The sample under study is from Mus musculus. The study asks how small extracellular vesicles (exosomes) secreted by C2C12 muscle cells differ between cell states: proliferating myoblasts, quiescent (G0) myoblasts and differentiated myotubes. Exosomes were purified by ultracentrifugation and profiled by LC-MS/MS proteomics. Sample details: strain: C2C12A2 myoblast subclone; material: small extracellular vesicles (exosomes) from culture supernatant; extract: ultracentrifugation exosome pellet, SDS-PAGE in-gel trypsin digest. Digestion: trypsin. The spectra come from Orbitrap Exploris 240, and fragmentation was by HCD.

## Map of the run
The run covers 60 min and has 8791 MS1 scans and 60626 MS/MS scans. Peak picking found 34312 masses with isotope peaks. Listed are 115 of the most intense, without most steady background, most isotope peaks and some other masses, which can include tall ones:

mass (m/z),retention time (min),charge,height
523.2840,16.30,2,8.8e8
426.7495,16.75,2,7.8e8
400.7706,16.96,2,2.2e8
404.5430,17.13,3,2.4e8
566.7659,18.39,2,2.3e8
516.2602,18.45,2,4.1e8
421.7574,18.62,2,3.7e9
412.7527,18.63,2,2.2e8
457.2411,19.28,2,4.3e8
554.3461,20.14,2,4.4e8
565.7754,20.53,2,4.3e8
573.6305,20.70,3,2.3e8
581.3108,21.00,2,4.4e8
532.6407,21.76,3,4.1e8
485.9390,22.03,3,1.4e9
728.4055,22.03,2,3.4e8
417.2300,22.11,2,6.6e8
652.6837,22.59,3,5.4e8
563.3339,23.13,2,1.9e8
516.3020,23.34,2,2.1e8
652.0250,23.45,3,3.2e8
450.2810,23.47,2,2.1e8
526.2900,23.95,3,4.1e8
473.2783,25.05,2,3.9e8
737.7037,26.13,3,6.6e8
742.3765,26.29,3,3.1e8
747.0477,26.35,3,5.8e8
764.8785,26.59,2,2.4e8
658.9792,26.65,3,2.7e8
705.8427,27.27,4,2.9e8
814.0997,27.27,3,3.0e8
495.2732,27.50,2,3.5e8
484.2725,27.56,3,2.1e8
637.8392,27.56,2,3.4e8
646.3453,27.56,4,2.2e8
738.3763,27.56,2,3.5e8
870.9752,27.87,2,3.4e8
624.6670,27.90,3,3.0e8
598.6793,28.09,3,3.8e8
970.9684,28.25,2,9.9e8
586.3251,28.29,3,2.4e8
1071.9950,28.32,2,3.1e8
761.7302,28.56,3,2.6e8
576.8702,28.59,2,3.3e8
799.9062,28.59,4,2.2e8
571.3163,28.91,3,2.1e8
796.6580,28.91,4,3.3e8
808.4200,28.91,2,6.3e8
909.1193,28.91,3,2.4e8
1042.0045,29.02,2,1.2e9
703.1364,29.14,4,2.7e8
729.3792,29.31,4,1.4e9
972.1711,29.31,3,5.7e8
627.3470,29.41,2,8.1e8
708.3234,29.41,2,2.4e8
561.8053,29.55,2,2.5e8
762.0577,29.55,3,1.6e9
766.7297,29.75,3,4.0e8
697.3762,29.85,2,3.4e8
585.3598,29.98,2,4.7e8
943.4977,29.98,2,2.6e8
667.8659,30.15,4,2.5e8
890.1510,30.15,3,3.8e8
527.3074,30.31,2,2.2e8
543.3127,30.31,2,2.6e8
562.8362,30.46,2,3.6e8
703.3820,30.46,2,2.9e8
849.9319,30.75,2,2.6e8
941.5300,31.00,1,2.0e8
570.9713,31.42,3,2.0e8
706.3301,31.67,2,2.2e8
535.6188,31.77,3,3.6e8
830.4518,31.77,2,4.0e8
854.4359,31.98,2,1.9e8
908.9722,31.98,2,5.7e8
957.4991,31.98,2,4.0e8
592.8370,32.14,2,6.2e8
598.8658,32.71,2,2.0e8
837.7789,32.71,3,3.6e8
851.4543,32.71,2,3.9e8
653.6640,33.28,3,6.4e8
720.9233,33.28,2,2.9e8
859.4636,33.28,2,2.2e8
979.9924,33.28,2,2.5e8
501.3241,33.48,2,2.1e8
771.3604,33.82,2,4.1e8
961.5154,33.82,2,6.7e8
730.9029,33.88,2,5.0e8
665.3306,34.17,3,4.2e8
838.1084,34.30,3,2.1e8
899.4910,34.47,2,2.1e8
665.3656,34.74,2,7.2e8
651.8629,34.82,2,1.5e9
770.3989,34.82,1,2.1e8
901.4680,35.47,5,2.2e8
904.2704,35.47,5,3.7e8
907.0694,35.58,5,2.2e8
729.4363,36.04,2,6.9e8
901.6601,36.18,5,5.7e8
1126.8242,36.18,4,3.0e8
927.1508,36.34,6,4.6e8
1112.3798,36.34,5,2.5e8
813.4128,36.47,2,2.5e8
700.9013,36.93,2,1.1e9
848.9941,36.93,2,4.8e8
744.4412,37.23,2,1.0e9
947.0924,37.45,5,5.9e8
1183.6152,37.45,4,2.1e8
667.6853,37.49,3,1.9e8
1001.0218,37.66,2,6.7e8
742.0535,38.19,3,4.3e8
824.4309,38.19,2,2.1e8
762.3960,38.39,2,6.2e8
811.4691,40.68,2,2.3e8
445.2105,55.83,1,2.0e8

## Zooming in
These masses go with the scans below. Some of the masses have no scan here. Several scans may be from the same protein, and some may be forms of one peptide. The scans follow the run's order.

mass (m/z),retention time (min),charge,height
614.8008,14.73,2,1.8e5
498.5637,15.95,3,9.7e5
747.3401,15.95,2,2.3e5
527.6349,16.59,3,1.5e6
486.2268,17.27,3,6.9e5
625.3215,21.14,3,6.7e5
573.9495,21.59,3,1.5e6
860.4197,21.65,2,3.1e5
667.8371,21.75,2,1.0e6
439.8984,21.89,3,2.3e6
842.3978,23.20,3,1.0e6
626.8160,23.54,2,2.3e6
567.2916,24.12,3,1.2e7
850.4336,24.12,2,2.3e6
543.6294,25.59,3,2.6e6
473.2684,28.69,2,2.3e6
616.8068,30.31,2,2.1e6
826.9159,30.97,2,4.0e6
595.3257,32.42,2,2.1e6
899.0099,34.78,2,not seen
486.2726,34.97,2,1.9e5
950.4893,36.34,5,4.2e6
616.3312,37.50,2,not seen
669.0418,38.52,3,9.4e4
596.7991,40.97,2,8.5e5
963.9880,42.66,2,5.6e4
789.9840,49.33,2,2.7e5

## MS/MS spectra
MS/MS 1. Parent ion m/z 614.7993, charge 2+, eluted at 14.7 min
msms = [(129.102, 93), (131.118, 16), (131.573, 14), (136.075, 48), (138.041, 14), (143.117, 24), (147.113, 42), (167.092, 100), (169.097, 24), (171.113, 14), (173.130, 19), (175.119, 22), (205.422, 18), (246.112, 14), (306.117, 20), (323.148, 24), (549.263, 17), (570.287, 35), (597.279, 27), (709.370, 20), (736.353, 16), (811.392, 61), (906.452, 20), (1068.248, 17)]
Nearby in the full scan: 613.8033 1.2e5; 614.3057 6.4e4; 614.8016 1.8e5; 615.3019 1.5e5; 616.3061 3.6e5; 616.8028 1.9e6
Possible peptides: unassigned

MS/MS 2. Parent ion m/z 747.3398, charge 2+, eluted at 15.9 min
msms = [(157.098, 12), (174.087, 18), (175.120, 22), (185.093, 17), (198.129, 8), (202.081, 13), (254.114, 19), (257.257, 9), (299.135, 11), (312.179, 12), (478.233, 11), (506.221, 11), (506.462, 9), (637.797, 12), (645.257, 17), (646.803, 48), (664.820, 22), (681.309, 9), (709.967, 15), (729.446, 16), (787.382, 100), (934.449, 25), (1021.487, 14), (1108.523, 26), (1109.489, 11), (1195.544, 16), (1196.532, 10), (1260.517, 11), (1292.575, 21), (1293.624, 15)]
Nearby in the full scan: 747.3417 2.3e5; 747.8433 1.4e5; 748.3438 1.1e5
Possible peptides:
1. NSPSSSFPTNYHR - near certain
Assigned peaks: y1 (175.12) | y2 (312.18) | y6 (787.38) | y7 (934.45) | y8 (1021.49) | y9 (1108.52) | y10 (1195.54) | y11^2+ (646.80) | b2 (202.08) | b3 (299.14) | y11-H2O^2+ (637.80) | y12-H2O^2+ (681.31) | a2 (174.09) | internal-SP-CO (157.10) | internal-SP (185.09) | internal-PSSSF (506.22)

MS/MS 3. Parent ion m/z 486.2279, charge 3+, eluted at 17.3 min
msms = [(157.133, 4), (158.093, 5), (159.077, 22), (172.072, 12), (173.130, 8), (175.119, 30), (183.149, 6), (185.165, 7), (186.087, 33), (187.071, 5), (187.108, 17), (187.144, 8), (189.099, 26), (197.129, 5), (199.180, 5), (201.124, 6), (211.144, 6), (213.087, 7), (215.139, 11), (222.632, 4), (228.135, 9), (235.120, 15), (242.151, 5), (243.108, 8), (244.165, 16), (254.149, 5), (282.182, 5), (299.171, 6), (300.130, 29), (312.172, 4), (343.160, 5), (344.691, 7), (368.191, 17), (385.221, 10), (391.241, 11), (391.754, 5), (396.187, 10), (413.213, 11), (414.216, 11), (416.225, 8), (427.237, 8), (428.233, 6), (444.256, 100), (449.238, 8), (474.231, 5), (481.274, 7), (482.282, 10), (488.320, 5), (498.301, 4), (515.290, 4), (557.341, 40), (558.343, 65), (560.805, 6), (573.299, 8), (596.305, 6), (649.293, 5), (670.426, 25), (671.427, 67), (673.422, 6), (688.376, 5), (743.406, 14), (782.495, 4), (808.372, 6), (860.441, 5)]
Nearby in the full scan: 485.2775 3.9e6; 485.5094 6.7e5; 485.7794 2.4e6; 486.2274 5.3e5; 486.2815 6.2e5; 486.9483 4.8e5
Possible peptides:
1. DAPHVEPDFSSQK - very likely
Assigned peaks: y4 (449.24) | y5 (596.31) | y7 (808.37) | b2 (187.07) | b6 (649.29) | y7-NH3^2+ (396.19) | a2 (159.08)
Probable second peptide in the scan: GGGQIIPTAR (2+), giving b3 (172.07) | y1 (175.12) | b4 (300.13) | b5 (413.21) | y4 (444.26) | y5 (557.34) | y6 (670.43)

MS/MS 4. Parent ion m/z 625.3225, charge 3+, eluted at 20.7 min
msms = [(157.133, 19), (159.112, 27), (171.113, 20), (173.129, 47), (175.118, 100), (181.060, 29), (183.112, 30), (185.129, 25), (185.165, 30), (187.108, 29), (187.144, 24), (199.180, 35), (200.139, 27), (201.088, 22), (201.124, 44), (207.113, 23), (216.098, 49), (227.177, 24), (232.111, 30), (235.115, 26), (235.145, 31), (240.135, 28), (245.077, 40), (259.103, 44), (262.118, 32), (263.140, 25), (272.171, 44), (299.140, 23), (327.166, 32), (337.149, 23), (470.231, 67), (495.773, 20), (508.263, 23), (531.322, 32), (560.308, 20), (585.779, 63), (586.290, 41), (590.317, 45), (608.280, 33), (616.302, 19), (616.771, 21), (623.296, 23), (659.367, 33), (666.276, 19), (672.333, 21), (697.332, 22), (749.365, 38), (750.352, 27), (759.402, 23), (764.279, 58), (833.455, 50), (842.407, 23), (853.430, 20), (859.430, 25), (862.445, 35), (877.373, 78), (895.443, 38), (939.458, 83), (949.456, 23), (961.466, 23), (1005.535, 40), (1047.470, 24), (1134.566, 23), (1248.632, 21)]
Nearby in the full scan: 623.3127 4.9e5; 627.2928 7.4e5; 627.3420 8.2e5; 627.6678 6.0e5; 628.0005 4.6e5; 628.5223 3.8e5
Possible peptides: unknown

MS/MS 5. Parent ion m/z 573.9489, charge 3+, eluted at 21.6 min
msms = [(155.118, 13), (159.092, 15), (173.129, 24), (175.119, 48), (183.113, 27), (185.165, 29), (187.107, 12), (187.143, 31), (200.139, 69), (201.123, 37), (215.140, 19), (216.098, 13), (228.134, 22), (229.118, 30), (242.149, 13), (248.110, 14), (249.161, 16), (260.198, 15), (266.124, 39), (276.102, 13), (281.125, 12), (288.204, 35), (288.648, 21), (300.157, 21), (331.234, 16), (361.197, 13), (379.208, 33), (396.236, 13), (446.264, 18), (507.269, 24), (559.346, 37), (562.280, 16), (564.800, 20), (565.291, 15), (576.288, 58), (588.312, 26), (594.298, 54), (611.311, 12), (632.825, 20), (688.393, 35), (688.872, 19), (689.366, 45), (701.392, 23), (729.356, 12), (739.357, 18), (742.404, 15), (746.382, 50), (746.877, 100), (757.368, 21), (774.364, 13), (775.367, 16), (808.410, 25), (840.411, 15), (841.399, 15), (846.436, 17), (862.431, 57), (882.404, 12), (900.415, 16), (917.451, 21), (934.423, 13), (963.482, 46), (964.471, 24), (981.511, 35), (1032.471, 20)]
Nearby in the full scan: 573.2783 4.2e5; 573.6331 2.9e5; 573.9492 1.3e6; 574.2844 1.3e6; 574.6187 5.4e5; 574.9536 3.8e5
Possible peptides:
1. HQIQSYTC(+71.04)EIDALK - near certain
Assigned peaks: y2 (260.20) | y3 (331.23) | y4 (446.26) | y5 (559.35) | y6 (688.39) | y7 (862.43) | y8 (963.48) | b2 (266.12) | b3 (379.21) | b4 (507.27) | b5 (594.30) | b6 (757.37) | b8 (1032.47) | b2-H2O (248.11) | b3-H2O (361.20) | b5-H2O (576.29) | b5-H2O^2+ (288.65) | b6-H2O (739.36) | b7-H2O (840.41) | b7-NH3 (841.40) | internal-IDA (300.16)

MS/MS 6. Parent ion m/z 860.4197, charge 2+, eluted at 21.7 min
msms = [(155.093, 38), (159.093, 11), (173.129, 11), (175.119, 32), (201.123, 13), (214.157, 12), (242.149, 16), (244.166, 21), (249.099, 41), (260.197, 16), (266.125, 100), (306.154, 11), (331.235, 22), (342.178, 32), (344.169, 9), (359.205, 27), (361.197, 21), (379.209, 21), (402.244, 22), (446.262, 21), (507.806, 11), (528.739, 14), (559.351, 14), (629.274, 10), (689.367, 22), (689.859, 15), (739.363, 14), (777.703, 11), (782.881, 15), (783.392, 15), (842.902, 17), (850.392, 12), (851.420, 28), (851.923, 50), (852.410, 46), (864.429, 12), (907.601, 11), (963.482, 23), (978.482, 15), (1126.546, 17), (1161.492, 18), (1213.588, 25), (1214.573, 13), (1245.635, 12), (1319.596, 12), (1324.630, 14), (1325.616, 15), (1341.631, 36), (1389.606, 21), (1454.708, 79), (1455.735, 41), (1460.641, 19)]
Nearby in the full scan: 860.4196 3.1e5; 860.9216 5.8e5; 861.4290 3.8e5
Same neutral mass as scan 5, at another charge and at about the same time. Recurring here: that scan's b2, b3, y2, y3, y4, y5 and y8.
Possible peptides:
1. HQIQSYTC(+71.04)EIDALK - near certain
Assigned peaks: y2 (260.20) | y3 (331.24) | y4 (446.26) | y5 (559.35) | y8 (963.48) | y9 (1126.55) | y10 (1213.59) | y11 (1341.63) | y12 (1454.71) | b2 (266.13) | b3 (379.21) | b9 (1161.49) | b11 (1389.61) | b12 (1460.64) | y11-NH3 (1324.63) | y13-H2O^2+ (782.88) | y13-NH3^2+ (783.39) | b2-NH3 (249.10) | b3-H2O (361.20) | b6-H2O (739.36) | b10-NH3^2+ (629.27) | precursor-H2O^2+ (851.42) | precursor-NH3^2+ (851.92) | internal-QI-CO (214.16) | internal-QI (242.15)

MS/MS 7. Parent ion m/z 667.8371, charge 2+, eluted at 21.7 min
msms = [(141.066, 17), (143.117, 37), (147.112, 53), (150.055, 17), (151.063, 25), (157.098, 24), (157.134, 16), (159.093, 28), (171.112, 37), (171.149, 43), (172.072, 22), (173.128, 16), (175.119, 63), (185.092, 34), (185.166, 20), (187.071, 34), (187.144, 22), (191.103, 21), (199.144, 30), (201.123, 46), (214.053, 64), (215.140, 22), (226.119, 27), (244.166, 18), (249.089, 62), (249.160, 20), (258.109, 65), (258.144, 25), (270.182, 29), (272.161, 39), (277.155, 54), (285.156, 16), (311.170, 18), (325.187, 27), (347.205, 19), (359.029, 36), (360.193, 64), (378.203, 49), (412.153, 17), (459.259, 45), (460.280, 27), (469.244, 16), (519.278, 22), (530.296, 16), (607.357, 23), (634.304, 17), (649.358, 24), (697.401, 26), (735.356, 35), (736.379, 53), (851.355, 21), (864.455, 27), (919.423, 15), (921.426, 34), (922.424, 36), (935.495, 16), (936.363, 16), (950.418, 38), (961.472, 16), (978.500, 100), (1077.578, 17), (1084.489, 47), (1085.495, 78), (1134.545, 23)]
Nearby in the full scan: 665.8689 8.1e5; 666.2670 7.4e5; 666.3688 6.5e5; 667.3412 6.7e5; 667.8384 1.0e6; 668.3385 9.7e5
Possible peptides:
1. ADAVNQEFLATR - near certain
Assigned peaks: y1 (175.12) | y3 (347.21) | y5 (607.36) | y7 (864.46) | y8 (978.50) | y9 (1077.58) | b2 (187.07) | b3 (258.11) | y6-NH3^2+ (360.19) | y8-NH3 (961.47) | internal-AVN (285.16)

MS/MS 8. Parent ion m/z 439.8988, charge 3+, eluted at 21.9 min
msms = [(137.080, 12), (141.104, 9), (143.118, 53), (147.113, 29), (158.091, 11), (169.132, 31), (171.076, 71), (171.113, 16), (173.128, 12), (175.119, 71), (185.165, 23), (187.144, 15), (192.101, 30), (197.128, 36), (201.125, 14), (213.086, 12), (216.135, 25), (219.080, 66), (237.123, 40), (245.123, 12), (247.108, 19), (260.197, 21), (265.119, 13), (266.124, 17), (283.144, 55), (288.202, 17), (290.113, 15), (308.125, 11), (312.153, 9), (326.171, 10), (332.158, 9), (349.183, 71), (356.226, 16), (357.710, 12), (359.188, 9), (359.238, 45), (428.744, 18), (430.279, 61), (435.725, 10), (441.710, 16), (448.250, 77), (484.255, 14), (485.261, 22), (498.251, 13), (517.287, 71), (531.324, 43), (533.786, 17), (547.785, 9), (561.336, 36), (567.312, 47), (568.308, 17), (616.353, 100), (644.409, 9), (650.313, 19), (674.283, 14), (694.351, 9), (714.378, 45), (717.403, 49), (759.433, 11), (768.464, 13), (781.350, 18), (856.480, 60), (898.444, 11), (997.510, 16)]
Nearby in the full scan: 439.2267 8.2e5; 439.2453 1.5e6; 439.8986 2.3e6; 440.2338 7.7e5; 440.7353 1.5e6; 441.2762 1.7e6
Possible peptides:
1. DMSKPDLTAALR - near certain
Assigned peaks: y1 (175.12) | y2 (288.20) | y3 (359.24) | y4 (430.28) | y5 (531.32) | y6 (644.41) | y7 (759.43) | y8 (856.48) | y8^2+ (428.74) | b6 (674.28) | y1-NH3 (158.09) | a2 (219.08) | internal-PDL (326.17) | internal-PDLTA (498.25)

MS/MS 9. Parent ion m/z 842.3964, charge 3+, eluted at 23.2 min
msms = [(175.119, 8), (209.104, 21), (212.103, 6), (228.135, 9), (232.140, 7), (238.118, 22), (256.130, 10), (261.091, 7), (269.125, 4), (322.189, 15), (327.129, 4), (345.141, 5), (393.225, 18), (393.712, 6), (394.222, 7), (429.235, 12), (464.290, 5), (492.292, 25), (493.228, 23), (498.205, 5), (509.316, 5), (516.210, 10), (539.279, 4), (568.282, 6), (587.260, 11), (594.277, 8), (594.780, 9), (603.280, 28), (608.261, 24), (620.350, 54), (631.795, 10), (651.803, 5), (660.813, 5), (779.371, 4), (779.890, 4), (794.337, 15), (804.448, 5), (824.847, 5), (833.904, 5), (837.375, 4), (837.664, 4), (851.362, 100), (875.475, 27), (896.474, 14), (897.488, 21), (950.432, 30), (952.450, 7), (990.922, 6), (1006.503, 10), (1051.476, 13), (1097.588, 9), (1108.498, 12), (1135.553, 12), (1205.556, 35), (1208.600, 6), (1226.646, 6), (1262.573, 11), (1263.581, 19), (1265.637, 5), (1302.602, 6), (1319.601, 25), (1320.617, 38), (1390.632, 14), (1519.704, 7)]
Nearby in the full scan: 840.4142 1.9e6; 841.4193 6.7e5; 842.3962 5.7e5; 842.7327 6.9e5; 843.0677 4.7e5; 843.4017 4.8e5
Possible peptides:
1. AHLAVQPSAMEAGGPGTVGWDSSSGR - near certain
Assigned peaks: y1 (175.12) | y2 (232.14) | y5 (493.23) | y6 (608.26) | y7 (794.34) | y8 (851.36) | y9 (950.43) | y10 (1051.48) | y11 (1108.50) | y12 (1205.56) | y12^2+ (603.28) | y13 (1262.57) | y13^2+ (631.80) | y14 (1319.60) | y15 (1390.63) | b2 (209.10) | b3 (322.19) | b4 (393.23) | b5 (492.29) | b6 (620.35) | b8 (804.45) | b9 (875.48) | b10 (1006.50) | b11 (1135.55) | b11^2+ (568.28) | b14 (1320.62) | b14^2+ (660.81) | y5-H2O^2+ (238.12) | y12-H2O^2+ (594.28) | b8-H2O^2+ (393.71) | b9-H2O^2+ (429.24) | b17-H2O^2+ (779.37) | internal-GGP (212.10) | internal-VQ (228.14) | internal-PSA (256.13) | internal-ME (261.09) | internal-GGPG (269.13) | internal-PSAME (516.21) | y12-H2O^2+ 13C (594.78)

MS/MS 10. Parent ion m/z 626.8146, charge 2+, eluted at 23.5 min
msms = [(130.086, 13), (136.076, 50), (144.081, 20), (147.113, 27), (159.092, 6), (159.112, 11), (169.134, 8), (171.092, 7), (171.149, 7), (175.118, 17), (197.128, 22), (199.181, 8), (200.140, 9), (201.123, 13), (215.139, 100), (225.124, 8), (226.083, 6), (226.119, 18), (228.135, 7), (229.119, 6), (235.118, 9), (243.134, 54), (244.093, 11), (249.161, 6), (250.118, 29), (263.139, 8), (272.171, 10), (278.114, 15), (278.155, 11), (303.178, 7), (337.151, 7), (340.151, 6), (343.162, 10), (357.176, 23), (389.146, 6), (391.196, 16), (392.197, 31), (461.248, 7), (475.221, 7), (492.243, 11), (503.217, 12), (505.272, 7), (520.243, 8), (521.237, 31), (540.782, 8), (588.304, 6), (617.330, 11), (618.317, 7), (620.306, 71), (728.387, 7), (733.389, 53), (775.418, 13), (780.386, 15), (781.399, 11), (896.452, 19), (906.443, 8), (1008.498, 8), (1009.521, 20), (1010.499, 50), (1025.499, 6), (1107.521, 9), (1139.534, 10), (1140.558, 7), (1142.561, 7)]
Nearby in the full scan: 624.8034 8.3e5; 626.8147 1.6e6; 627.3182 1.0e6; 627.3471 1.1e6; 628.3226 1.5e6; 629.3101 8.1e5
Possible peptides:
1. LENYIVENMK - likely
2. IENYIVENMK - long shot
Leucine and isoleucine cannot be told apart here.
Assigned peaks for the leading candidate: y1 (147.11) | y2 (278.16) | y3 (392.20) | y4 (521.24) | y5 (620.31) | y6 (733.39) | y7 (896.45) | y8 (1010.50) | y9 (1139.53) | b2 (243.13) | b3 (357.18) | b4 (520.24) | y1-NH3 (130.09) | b2-H2O (225.12) | b3-NH3 (340.15) | b4-NH3 (503.22) | a2 (215.14) | a4 (492.24) | internal-VE-CO (201.12) | internal-EN-H2O (226.08) | internal-VE (229.12) | internal-EN (244.09) | internal-NY-CO (250.12) | internal-NY (278.11) | internal-VEN (343.16) | internal-NYI (391.20) | Y immonium (136.08)

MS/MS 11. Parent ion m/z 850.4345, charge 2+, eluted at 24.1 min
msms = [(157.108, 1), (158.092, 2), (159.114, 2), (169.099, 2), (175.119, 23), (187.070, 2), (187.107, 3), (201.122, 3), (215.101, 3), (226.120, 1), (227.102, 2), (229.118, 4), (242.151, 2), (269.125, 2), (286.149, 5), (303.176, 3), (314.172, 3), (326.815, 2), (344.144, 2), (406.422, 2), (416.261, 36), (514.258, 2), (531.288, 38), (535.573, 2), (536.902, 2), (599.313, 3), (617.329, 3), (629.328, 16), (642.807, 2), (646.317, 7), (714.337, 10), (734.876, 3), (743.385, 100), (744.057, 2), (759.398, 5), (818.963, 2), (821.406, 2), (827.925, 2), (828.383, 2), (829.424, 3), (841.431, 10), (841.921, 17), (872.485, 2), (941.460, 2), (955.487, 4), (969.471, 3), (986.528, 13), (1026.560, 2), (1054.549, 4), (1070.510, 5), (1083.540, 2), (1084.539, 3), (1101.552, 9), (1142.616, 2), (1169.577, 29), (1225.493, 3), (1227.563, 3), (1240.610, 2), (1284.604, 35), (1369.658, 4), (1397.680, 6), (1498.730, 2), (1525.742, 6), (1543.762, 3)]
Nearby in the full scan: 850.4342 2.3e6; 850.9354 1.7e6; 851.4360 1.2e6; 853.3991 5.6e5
Possible peptides:
1. VDVERDNLIDDLQR - near certain
Assigned peaks: y1 (175.12) | y2 (303.18) | y3 (416.26) | y4 (531.29) | y5 (646.32) | y6 (759.40) | y7 (872.49) | y8 (986.53) | y9 (1101.55) | y10^2+ (629.33) | y12^2+ (743.39) | b2 (215.10) | b3 (314.17) | b5 (599.31) | b6 (714.34) | b7 (828.38) | b8 (941.46) | b9 (1054.55) | b10 (1169.58) | b11 (1284.60) | b11^2+ (642.81) | b12 (1397.68) | b13 (1525.74) | y1-H2O (157.11) | y1-NH3 (158.09) | y2-NH3 (286.15) | y4-NH3 (514.26) | y9-H2O (1083.54) | y11-NH3 (1369.66) | y12-NH3^2+ (734.88) | a2 (187.11) | a9 (1026.56) | precursor-H2O^2+ (841.43) | precursor-NH3^2+ (841.92) | internal-VE-CO (201.12) | internal-VE (229.12) | internal-LQ (242.15) | internal-DVE (344.14)

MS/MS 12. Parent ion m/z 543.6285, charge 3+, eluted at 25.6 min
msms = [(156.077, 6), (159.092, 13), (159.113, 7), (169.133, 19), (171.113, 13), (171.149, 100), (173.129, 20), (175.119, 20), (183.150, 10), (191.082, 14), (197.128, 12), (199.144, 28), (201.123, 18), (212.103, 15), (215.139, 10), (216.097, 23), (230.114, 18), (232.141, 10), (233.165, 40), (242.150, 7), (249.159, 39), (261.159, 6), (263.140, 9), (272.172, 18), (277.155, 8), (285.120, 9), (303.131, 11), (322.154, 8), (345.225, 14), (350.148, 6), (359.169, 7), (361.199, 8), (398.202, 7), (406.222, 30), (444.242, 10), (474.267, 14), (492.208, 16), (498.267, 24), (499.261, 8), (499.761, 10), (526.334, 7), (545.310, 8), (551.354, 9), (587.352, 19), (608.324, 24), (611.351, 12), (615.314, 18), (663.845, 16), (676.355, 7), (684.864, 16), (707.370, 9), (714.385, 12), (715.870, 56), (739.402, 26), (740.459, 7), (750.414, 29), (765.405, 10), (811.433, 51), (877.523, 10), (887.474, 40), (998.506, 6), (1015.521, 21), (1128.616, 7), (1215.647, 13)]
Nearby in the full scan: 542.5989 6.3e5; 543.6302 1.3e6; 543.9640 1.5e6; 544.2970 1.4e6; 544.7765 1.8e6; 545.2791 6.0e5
Possible peptides:
1. VVSQSLQHYLELGR - near certain
Assigned peaks: y1 (175.12) | y2 (232.14) | y3 (345.23) | y4 (474.27) | y5 (587.35) | y6 (750.41) | y7 (887.47) | y7^2+ (444.24) | y8 (1015.52) | y9 (1128.62) | y10 (1215.65) | y10^2+ (608.32) | y12^2+ (715.87) | y13^2+ (765.41) | b2 (199.14) | y8-NH3 (998.51) | y8-H2O^2+ (499.26) | y8-NH3^2+ (499.76) | y11-NH3^2+ (663.85) | a2 (171.15) | internal-LG (171.11) | internal-SL-CO (173.13) | internal-SL (201.12) | internal-SQ (216.10) | internal-LQ (242.15) | internal-YL-CO (249.16) | internal-YL (277.16) | internal-SQS-H2O (285.12) | internal-SQS (303.13)

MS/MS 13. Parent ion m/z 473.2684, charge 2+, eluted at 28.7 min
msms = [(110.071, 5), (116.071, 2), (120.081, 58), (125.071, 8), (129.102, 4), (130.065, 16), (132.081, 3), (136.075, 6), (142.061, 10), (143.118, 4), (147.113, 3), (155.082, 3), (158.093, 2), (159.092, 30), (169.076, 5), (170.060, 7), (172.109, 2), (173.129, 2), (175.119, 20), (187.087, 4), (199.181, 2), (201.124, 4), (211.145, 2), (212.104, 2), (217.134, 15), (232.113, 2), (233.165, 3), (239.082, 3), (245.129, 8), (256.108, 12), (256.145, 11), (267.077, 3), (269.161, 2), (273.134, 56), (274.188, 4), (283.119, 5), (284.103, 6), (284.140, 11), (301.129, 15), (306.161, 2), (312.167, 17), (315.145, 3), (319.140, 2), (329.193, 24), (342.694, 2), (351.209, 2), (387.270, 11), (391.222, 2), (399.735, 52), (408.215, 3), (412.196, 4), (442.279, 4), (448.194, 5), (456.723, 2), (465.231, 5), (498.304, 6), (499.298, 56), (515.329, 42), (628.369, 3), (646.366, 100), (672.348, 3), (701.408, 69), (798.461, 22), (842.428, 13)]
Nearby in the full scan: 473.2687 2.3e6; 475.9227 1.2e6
Possible peptides:
1. FPWQLVR - near certain
Assigned peaks: y1 (175.12) | y2 (274.19) | y3 (387.27) | y4 (515.33) | y5 (701.41) | y5^2+ (351.21) | y6 (798.46) | y6^2+ (399.74) | b2 (245.13) | b5 (672.35) | y1-NH3 (158.09) | y4-NH3 (498.30) | y5-NH3^2+ (342.69) | y6-NH3^2+ (391.22) | a2 (217.13) | internal-PW-CO (256.15) | internal-PW (284.14) | internal-WQ (315.15) | internal-PWQ (412.20) | F immonium (120.08) | W immonium (159.09)

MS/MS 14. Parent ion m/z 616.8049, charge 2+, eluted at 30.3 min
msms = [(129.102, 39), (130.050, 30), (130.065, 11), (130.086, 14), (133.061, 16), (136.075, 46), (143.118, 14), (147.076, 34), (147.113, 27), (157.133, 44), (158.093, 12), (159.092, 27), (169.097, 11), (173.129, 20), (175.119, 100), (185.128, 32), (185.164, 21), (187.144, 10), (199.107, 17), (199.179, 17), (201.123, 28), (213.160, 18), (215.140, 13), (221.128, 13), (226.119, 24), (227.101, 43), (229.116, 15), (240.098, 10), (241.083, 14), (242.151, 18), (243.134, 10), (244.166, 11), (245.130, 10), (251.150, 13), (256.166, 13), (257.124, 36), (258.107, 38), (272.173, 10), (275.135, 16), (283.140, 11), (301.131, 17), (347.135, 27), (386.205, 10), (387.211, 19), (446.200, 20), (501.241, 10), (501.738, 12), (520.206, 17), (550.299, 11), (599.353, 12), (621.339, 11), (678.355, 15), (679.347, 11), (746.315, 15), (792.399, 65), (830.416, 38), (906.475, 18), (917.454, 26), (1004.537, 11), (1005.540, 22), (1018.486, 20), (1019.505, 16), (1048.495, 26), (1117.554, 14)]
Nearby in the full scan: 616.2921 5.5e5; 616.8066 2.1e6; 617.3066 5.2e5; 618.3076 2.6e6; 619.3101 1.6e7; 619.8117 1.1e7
Possible peptides:
1. ALMSPFYTFR - very likely
Assigned peaks: y1 (175.12) | y6 (830.42) | y7 (917.45) | y8 (1048.50) | b2 (185.13) | y1-NH3 (158.09) | a2 (157.13) | Y immonium (136.08)

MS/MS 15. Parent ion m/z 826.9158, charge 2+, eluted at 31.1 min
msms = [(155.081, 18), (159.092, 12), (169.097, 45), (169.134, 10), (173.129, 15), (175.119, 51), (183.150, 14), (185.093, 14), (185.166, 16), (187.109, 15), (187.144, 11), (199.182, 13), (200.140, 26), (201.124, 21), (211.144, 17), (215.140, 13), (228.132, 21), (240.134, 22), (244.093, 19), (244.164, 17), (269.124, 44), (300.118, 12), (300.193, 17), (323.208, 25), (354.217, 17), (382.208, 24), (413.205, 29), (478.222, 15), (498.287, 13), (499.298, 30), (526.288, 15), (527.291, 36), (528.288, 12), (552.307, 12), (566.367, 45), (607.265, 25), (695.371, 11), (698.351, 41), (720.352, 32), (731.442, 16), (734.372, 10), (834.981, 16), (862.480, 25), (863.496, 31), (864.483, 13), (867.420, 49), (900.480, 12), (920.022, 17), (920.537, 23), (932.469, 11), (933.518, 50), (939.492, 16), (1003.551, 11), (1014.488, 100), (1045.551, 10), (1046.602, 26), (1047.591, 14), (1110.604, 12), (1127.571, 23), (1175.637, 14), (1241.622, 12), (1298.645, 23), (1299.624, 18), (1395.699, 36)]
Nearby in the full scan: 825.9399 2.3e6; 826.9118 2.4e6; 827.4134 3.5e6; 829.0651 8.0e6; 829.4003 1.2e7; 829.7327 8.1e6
Possible peptides:
1. VSAPGNIFFLETSDR - near certain
Assigned peaks: y1 (175.12) | y4 (478.22) | y5 (607.27) | y6 (720.35) | y7 (867.42) | y8 (1014.49) | y9 (1127.57) | y10 (1241.62) | y11 (1298.65) | y12 (1395.70) | y12^2+ (698.35) | b2 (187.11) | b2-H2O (169.10) | b3-H2O (240.13) | internal-PGN (269.12) | internal-PGNI (382.21)

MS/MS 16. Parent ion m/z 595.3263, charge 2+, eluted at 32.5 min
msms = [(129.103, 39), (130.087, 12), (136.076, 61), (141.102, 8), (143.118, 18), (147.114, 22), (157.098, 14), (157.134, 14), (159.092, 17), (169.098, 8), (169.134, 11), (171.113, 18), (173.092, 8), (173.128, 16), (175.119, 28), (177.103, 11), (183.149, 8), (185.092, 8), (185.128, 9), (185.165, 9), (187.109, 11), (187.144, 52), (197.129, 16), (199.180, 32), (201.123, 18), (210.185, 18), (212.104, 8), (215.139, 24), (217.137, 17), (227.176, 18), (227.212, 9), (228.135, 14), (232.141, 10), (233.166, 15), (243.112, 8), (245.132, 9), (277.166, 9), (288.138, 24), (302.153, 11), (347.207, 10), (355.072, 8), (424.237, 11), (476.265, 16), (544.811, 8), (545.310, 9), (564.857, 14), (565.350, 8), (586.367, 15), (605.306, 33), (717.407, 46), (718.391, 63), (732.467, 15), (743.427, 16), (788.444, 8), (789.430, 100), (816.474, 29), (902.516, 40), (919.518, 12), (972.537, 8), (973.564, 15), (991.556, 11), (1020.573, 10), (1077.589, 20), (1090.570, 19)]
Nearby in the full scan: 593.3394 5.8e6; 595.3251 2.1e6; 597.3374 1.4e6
Possible peptides:
1. VGMLALEMLGR - near certain
Assigned peaks: y1 (175.12) | y2 (232.14) | y4 (476.27) | y5 (605.31) | y6 (718.39) | y7 (789.43) | y8 (902.52) | y10 (1090.57) | b2 (157.10) | b3 (288.14) | a2 (129.10) | internal-GML (302.15)

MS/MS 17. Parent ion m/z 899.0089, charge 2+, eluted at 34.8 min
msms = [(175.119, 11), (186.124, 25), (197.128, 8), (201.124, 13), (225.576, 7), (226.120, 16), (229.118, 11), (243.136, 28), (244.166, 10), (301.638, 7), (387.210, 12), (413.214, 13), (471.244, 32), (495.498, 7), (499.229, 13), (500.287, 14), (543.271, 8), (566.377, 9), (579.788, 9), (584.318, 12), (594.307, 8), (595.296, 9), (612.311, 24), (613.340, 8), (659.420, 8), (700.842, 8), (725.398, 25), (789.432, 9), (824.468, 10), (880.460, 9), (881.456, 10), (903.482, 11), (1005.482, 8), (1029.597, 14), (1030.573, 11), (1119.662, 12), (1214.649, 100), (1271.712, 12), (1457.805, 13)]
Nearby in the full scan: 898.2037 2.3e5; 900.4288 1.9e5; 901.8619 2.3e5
Possible peptides: no peptide assigned

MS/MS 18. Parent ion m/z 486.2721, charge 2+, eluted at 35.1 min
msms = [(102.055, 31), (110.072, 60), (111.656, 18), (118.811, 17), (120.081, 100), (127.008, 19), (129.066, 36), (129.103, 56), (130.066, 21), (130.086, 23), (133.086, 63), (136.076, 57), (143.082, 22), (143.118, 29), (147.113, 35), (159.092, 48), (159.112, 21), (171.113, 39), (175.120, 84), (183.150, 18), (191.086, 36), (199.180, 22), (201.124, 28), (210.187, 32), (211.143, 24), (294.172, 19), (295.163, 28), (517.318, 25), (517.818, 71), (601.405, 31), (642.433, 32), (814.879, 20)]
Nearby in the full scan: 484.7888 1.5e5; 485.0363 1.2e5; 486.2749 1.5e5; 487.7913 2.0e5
Possible peptides: no peptide assigned

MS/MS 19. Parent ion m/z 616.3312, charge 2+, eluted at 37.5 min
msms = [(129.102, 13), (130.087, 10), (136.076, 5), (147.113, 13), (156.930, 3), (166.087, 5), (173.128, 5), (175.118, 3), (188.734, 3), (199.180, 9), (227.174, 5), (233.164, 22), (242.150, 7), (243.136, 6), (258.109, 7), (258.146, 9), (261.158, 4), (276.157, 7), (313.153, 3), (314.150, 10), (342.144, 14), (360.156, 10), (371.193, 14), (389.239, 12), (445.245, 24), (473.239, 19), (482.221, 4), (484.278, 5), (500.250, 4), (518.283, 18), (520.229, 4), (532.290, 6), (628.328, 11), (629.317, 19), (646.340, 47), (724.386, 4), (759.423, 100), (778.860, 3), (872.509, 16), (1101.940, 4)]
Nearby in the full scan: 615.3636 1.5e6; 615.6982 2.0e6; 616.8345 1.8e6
Possible peptides:
1. (-17.03)-QTFIIQELEK - near certain
Assigned peaks: y1 (147.11) | y2 (276.16) | y3 (389.24) | y4 (518.28) | y5 (646.34) | y6 (759.42) | y7 (872.51) | b3 (360.16) | b4 (473.24) | y1-H2O (129.10) | y1-NH3 (130.09) | y2-H2O (258.15) | y5-H2O (628.33) | y5-NH3 (629.32) | b3-H2O (342.14) | a4 (445.25) | internal-II-CO (199.18) | internal-II (227.17) | internal-FI-CO (233.16) | internal-IQ (242.15) | internal-EL (243.14) | internal-QE (258.11) | internal-FI (261.16) | internal-IQE (371.19) | internal-IIQE (484.28)

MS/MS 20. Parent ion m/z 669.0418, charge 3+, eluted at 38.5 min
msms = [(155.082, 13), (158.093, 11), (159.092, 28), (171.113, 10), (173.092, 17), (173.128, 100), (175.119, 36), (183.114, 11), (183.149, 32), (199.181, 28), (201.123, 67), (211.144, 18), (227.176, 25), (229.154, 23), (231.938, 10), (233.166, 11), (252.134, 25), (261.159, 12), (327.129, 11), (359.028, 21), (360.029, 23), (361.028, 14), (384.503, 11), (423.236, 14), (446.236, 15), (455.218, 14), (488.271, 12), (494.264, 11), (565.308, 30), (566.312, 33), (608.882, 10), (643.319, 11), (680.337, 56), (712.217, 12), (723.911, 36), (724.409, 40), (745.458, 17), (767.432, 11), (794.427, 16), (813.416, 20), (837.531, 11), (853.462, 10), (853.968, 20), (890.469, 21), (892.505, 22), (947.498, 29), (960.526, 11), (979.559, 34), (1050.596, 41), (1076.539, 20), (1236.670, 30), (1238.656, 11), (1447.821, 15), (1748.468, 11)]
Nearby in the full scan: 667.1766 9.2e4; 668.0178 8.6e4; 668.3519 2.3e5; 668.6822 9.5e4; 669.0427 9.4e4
Possible peptides:
1. SLVTASPLWASFLESLKR - near certain
Assigned peaks: y1 (175.12) | y6 (745.46) | y8 (979.56) | y9 (1050.60) | y10 (1236.67) | y12^2+ (723.91) | y13^2+ (767.43) | y15^2+ (853.46) | b2 (201.12) | y1-NH3 (158.09) | y14-NH3^2+ (794.43) | b2-H2O (183.11) | a2 (173.13) | W immonium (159.09) | y12^2+ 13C (724.41) | y15^2+ 13C (853.97)
Probable second peptide in the scan: LIQDVWGIEGPIDAAFTR (3+), giving b2 (227.18) | y3 (423.24) | y5 (565.31) | y6 (680.34) | y8 (890.47) | y9 (947.50) | y10 (1076.54)

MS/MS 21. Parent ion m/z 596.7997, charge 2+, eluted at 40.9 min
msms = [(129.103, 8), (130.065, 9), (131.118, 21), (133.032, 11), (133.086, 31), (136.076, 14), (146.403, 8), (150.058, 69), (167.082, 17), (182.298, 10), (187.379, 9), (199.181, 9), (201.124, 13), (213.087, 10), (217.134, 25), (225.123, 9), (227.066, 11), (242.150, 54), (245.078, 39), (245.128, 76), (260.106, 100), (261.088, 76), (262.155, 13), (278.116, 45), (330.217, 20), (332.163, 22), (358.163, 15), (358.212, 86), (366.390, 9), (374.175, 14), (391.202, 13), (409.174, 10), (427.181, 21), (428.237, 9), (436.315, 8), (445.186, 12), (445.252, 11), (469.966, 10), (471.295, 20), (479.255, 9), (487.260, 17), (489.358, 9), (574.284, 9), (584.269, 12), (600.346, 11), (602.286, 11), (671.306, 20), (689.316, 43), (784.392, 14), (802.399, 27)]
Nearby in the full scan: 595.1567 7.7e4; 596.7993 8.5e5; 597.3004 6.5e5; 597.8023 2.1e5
Possible peptides:
1. EDLSPFIIQM - near certain
Assigned peaks: y1 (150.06) | y2 (278.12) | y3 (391.20) | b2 (245.08) | b3 (358.16) | b4 (445.19) | b6 (689.32) | b7 (802.40) | y2-H2O (260.11) | y2-NH3 (261.09) | y3-NH3 (374.18) | y4-NH3 (487.26) | b2-H2O (227.07) | b4-H2O (427.18) | b6-H2O (671.31) | b7-H2O (784.39) | internal-SPF (332.16) | internal-PFI (358.21) | internal-PFII (471.30)

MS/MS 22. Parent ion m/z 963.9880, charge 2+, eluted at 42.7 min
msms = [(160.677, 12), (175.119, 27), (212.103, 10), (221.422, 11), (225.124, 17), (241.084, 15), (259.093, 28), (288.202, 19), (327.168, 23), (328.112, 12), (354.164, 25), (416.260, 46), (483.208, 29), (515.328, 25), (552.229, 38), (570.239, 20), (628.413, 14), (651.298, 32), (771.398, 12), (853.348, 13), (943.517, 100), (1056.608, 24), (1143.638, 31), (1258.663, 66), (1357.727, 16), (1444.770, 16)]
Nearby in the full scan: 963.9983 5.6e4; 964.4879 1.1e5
Possible peptides:
1. (-17.03)-QLEESVDSLGEELVQLR - near certain
Assigned peaks: y1 (175.12) | y2 (288.20) | y3 (416.26) | y4 (515.33) | y5 (628.41) | y8 (943.52) | y9 (1056.61) | y10 (1143.64) | y11 (1258.66) | y12 (1357.73) | y13 (1444.77) | b2 (225.12) | b3 (354.16) | b4 (483.21) | b5 (570.24) | b5-H2O (552.23) | b6-H2O (651.30) | b8-H2O (853.35) | internal-EE-H2O (241.08) | internal-EE (259.09)

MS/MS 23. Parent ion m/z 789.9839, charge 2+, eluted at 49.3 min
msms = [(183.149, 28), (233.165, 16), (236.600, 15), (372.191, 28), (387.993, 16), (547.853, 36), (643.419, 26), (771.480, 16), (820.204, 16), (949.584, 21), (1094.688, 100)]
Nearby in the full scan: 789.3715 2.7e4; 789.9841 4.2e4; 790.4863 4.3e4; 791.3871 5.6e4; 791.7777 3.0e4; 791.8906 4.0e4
Possible peptides:
1. (-17.03)-QIFIPILQGLALAAK - very likely
Assigned peaks: y7 (643.42) | y8 (771.48) | y11 (1094.69) | y11^2+ (547.85) | b3 (372.19)

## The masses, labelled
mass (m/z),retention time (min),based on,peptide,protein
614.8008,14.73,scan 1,unknown,-
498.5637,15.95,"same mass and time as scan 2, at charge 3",NSPSSSFPTNYHR,Itga7 (or a close relative)
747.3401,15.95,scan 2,NSPSSSFPTNYHR,Itga7 (or a close relative)
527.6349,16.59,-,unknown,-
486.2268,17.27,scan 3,DAPHVEPDFSSQK,Angpt1
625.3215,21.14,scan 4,unknown,-
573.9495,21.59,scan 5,HQIQSYTC(+71.04)EIDALK,Des
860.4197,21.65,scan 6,HQIQSYTC(+71.04)EIDALK,Des
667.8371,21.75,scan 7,ADAVNQEFLATR,Des
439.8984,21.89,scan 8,DMSKPDLTAALR,Des
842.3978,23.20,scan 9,AHLAVQPSAMEAGGPGTVGWDSSSGR,Itga7 (or a close relative)
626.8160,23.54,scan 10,LENYIVENMK (I or L uncertain),Angpt1
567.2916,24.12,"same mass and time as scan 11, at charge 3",VDVERDNLIDDLQR,Des
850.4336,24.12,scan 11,VDVERDNLIDDLQR,Des
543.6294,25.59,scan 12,VVSQSLQHYLELGR,Ube4b
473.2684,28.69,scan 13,FPWQLVR,Mmp11
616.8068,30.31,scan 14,ALMSPFYTFR,Mmp11
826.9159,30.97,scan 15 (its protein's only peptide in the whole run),VSAPGNIFFLETSDR,A4galt (rests on one peptide)
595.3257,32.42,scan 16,VGMLALEMLGR,Zswim8
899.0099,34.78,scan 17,unknown,-
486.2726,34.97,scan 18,unknown,-
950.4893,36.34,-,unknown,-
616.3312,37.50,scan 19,(-17.03)-QTFIIQELEK,Angpt1
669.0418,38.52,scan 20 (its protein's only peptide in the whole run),SLVTASPLWASFLESLKR,Ecd (rests on one peptide)
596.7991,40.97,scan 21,EDLSPFIIQM,Nid1
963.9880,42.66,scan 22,(-17.03)-QLEESVDSLGEELVQLR,Kif5b
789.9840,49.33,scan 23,(-17.03)-QIFIPILQGLALAAK,Ube4b

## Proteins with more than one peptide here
- Scans 2 and 9: 2 peptides of Isoform Alpha-7X1A of Integrin alpha-7 (Itga7, Q61738-2). These scans cover residues 1070-1108 of its 1120 residues. Each could also come from a close relative.
- Scans 3, 10 and 19: 3 peptides of Angiopoietin-1 (Angpt1, O08538). These scans cover residues 70-82, 100-109 and 226-235 of its 498 residues.
- Scans 5, 6, 7, 8 and 11: 4 peptides of Desmin (Des, P31001). These scans cover residues 93-104, 175-188, 263-274 and 325-338 of its 469 residues.
- Scans 12 and 23: 2 peptides of Ubiquitin conjugation factor E4 B (Ube4b, Q9ES00). These scans cover residues 389-403 and 495-508 of its 1173 residues.
- Scans 13 and 14: 2 peptides of Stromelysin-3 (Mmp11, Q02853). These scans cover residues 121-127 and 235-244 of its 492 residues.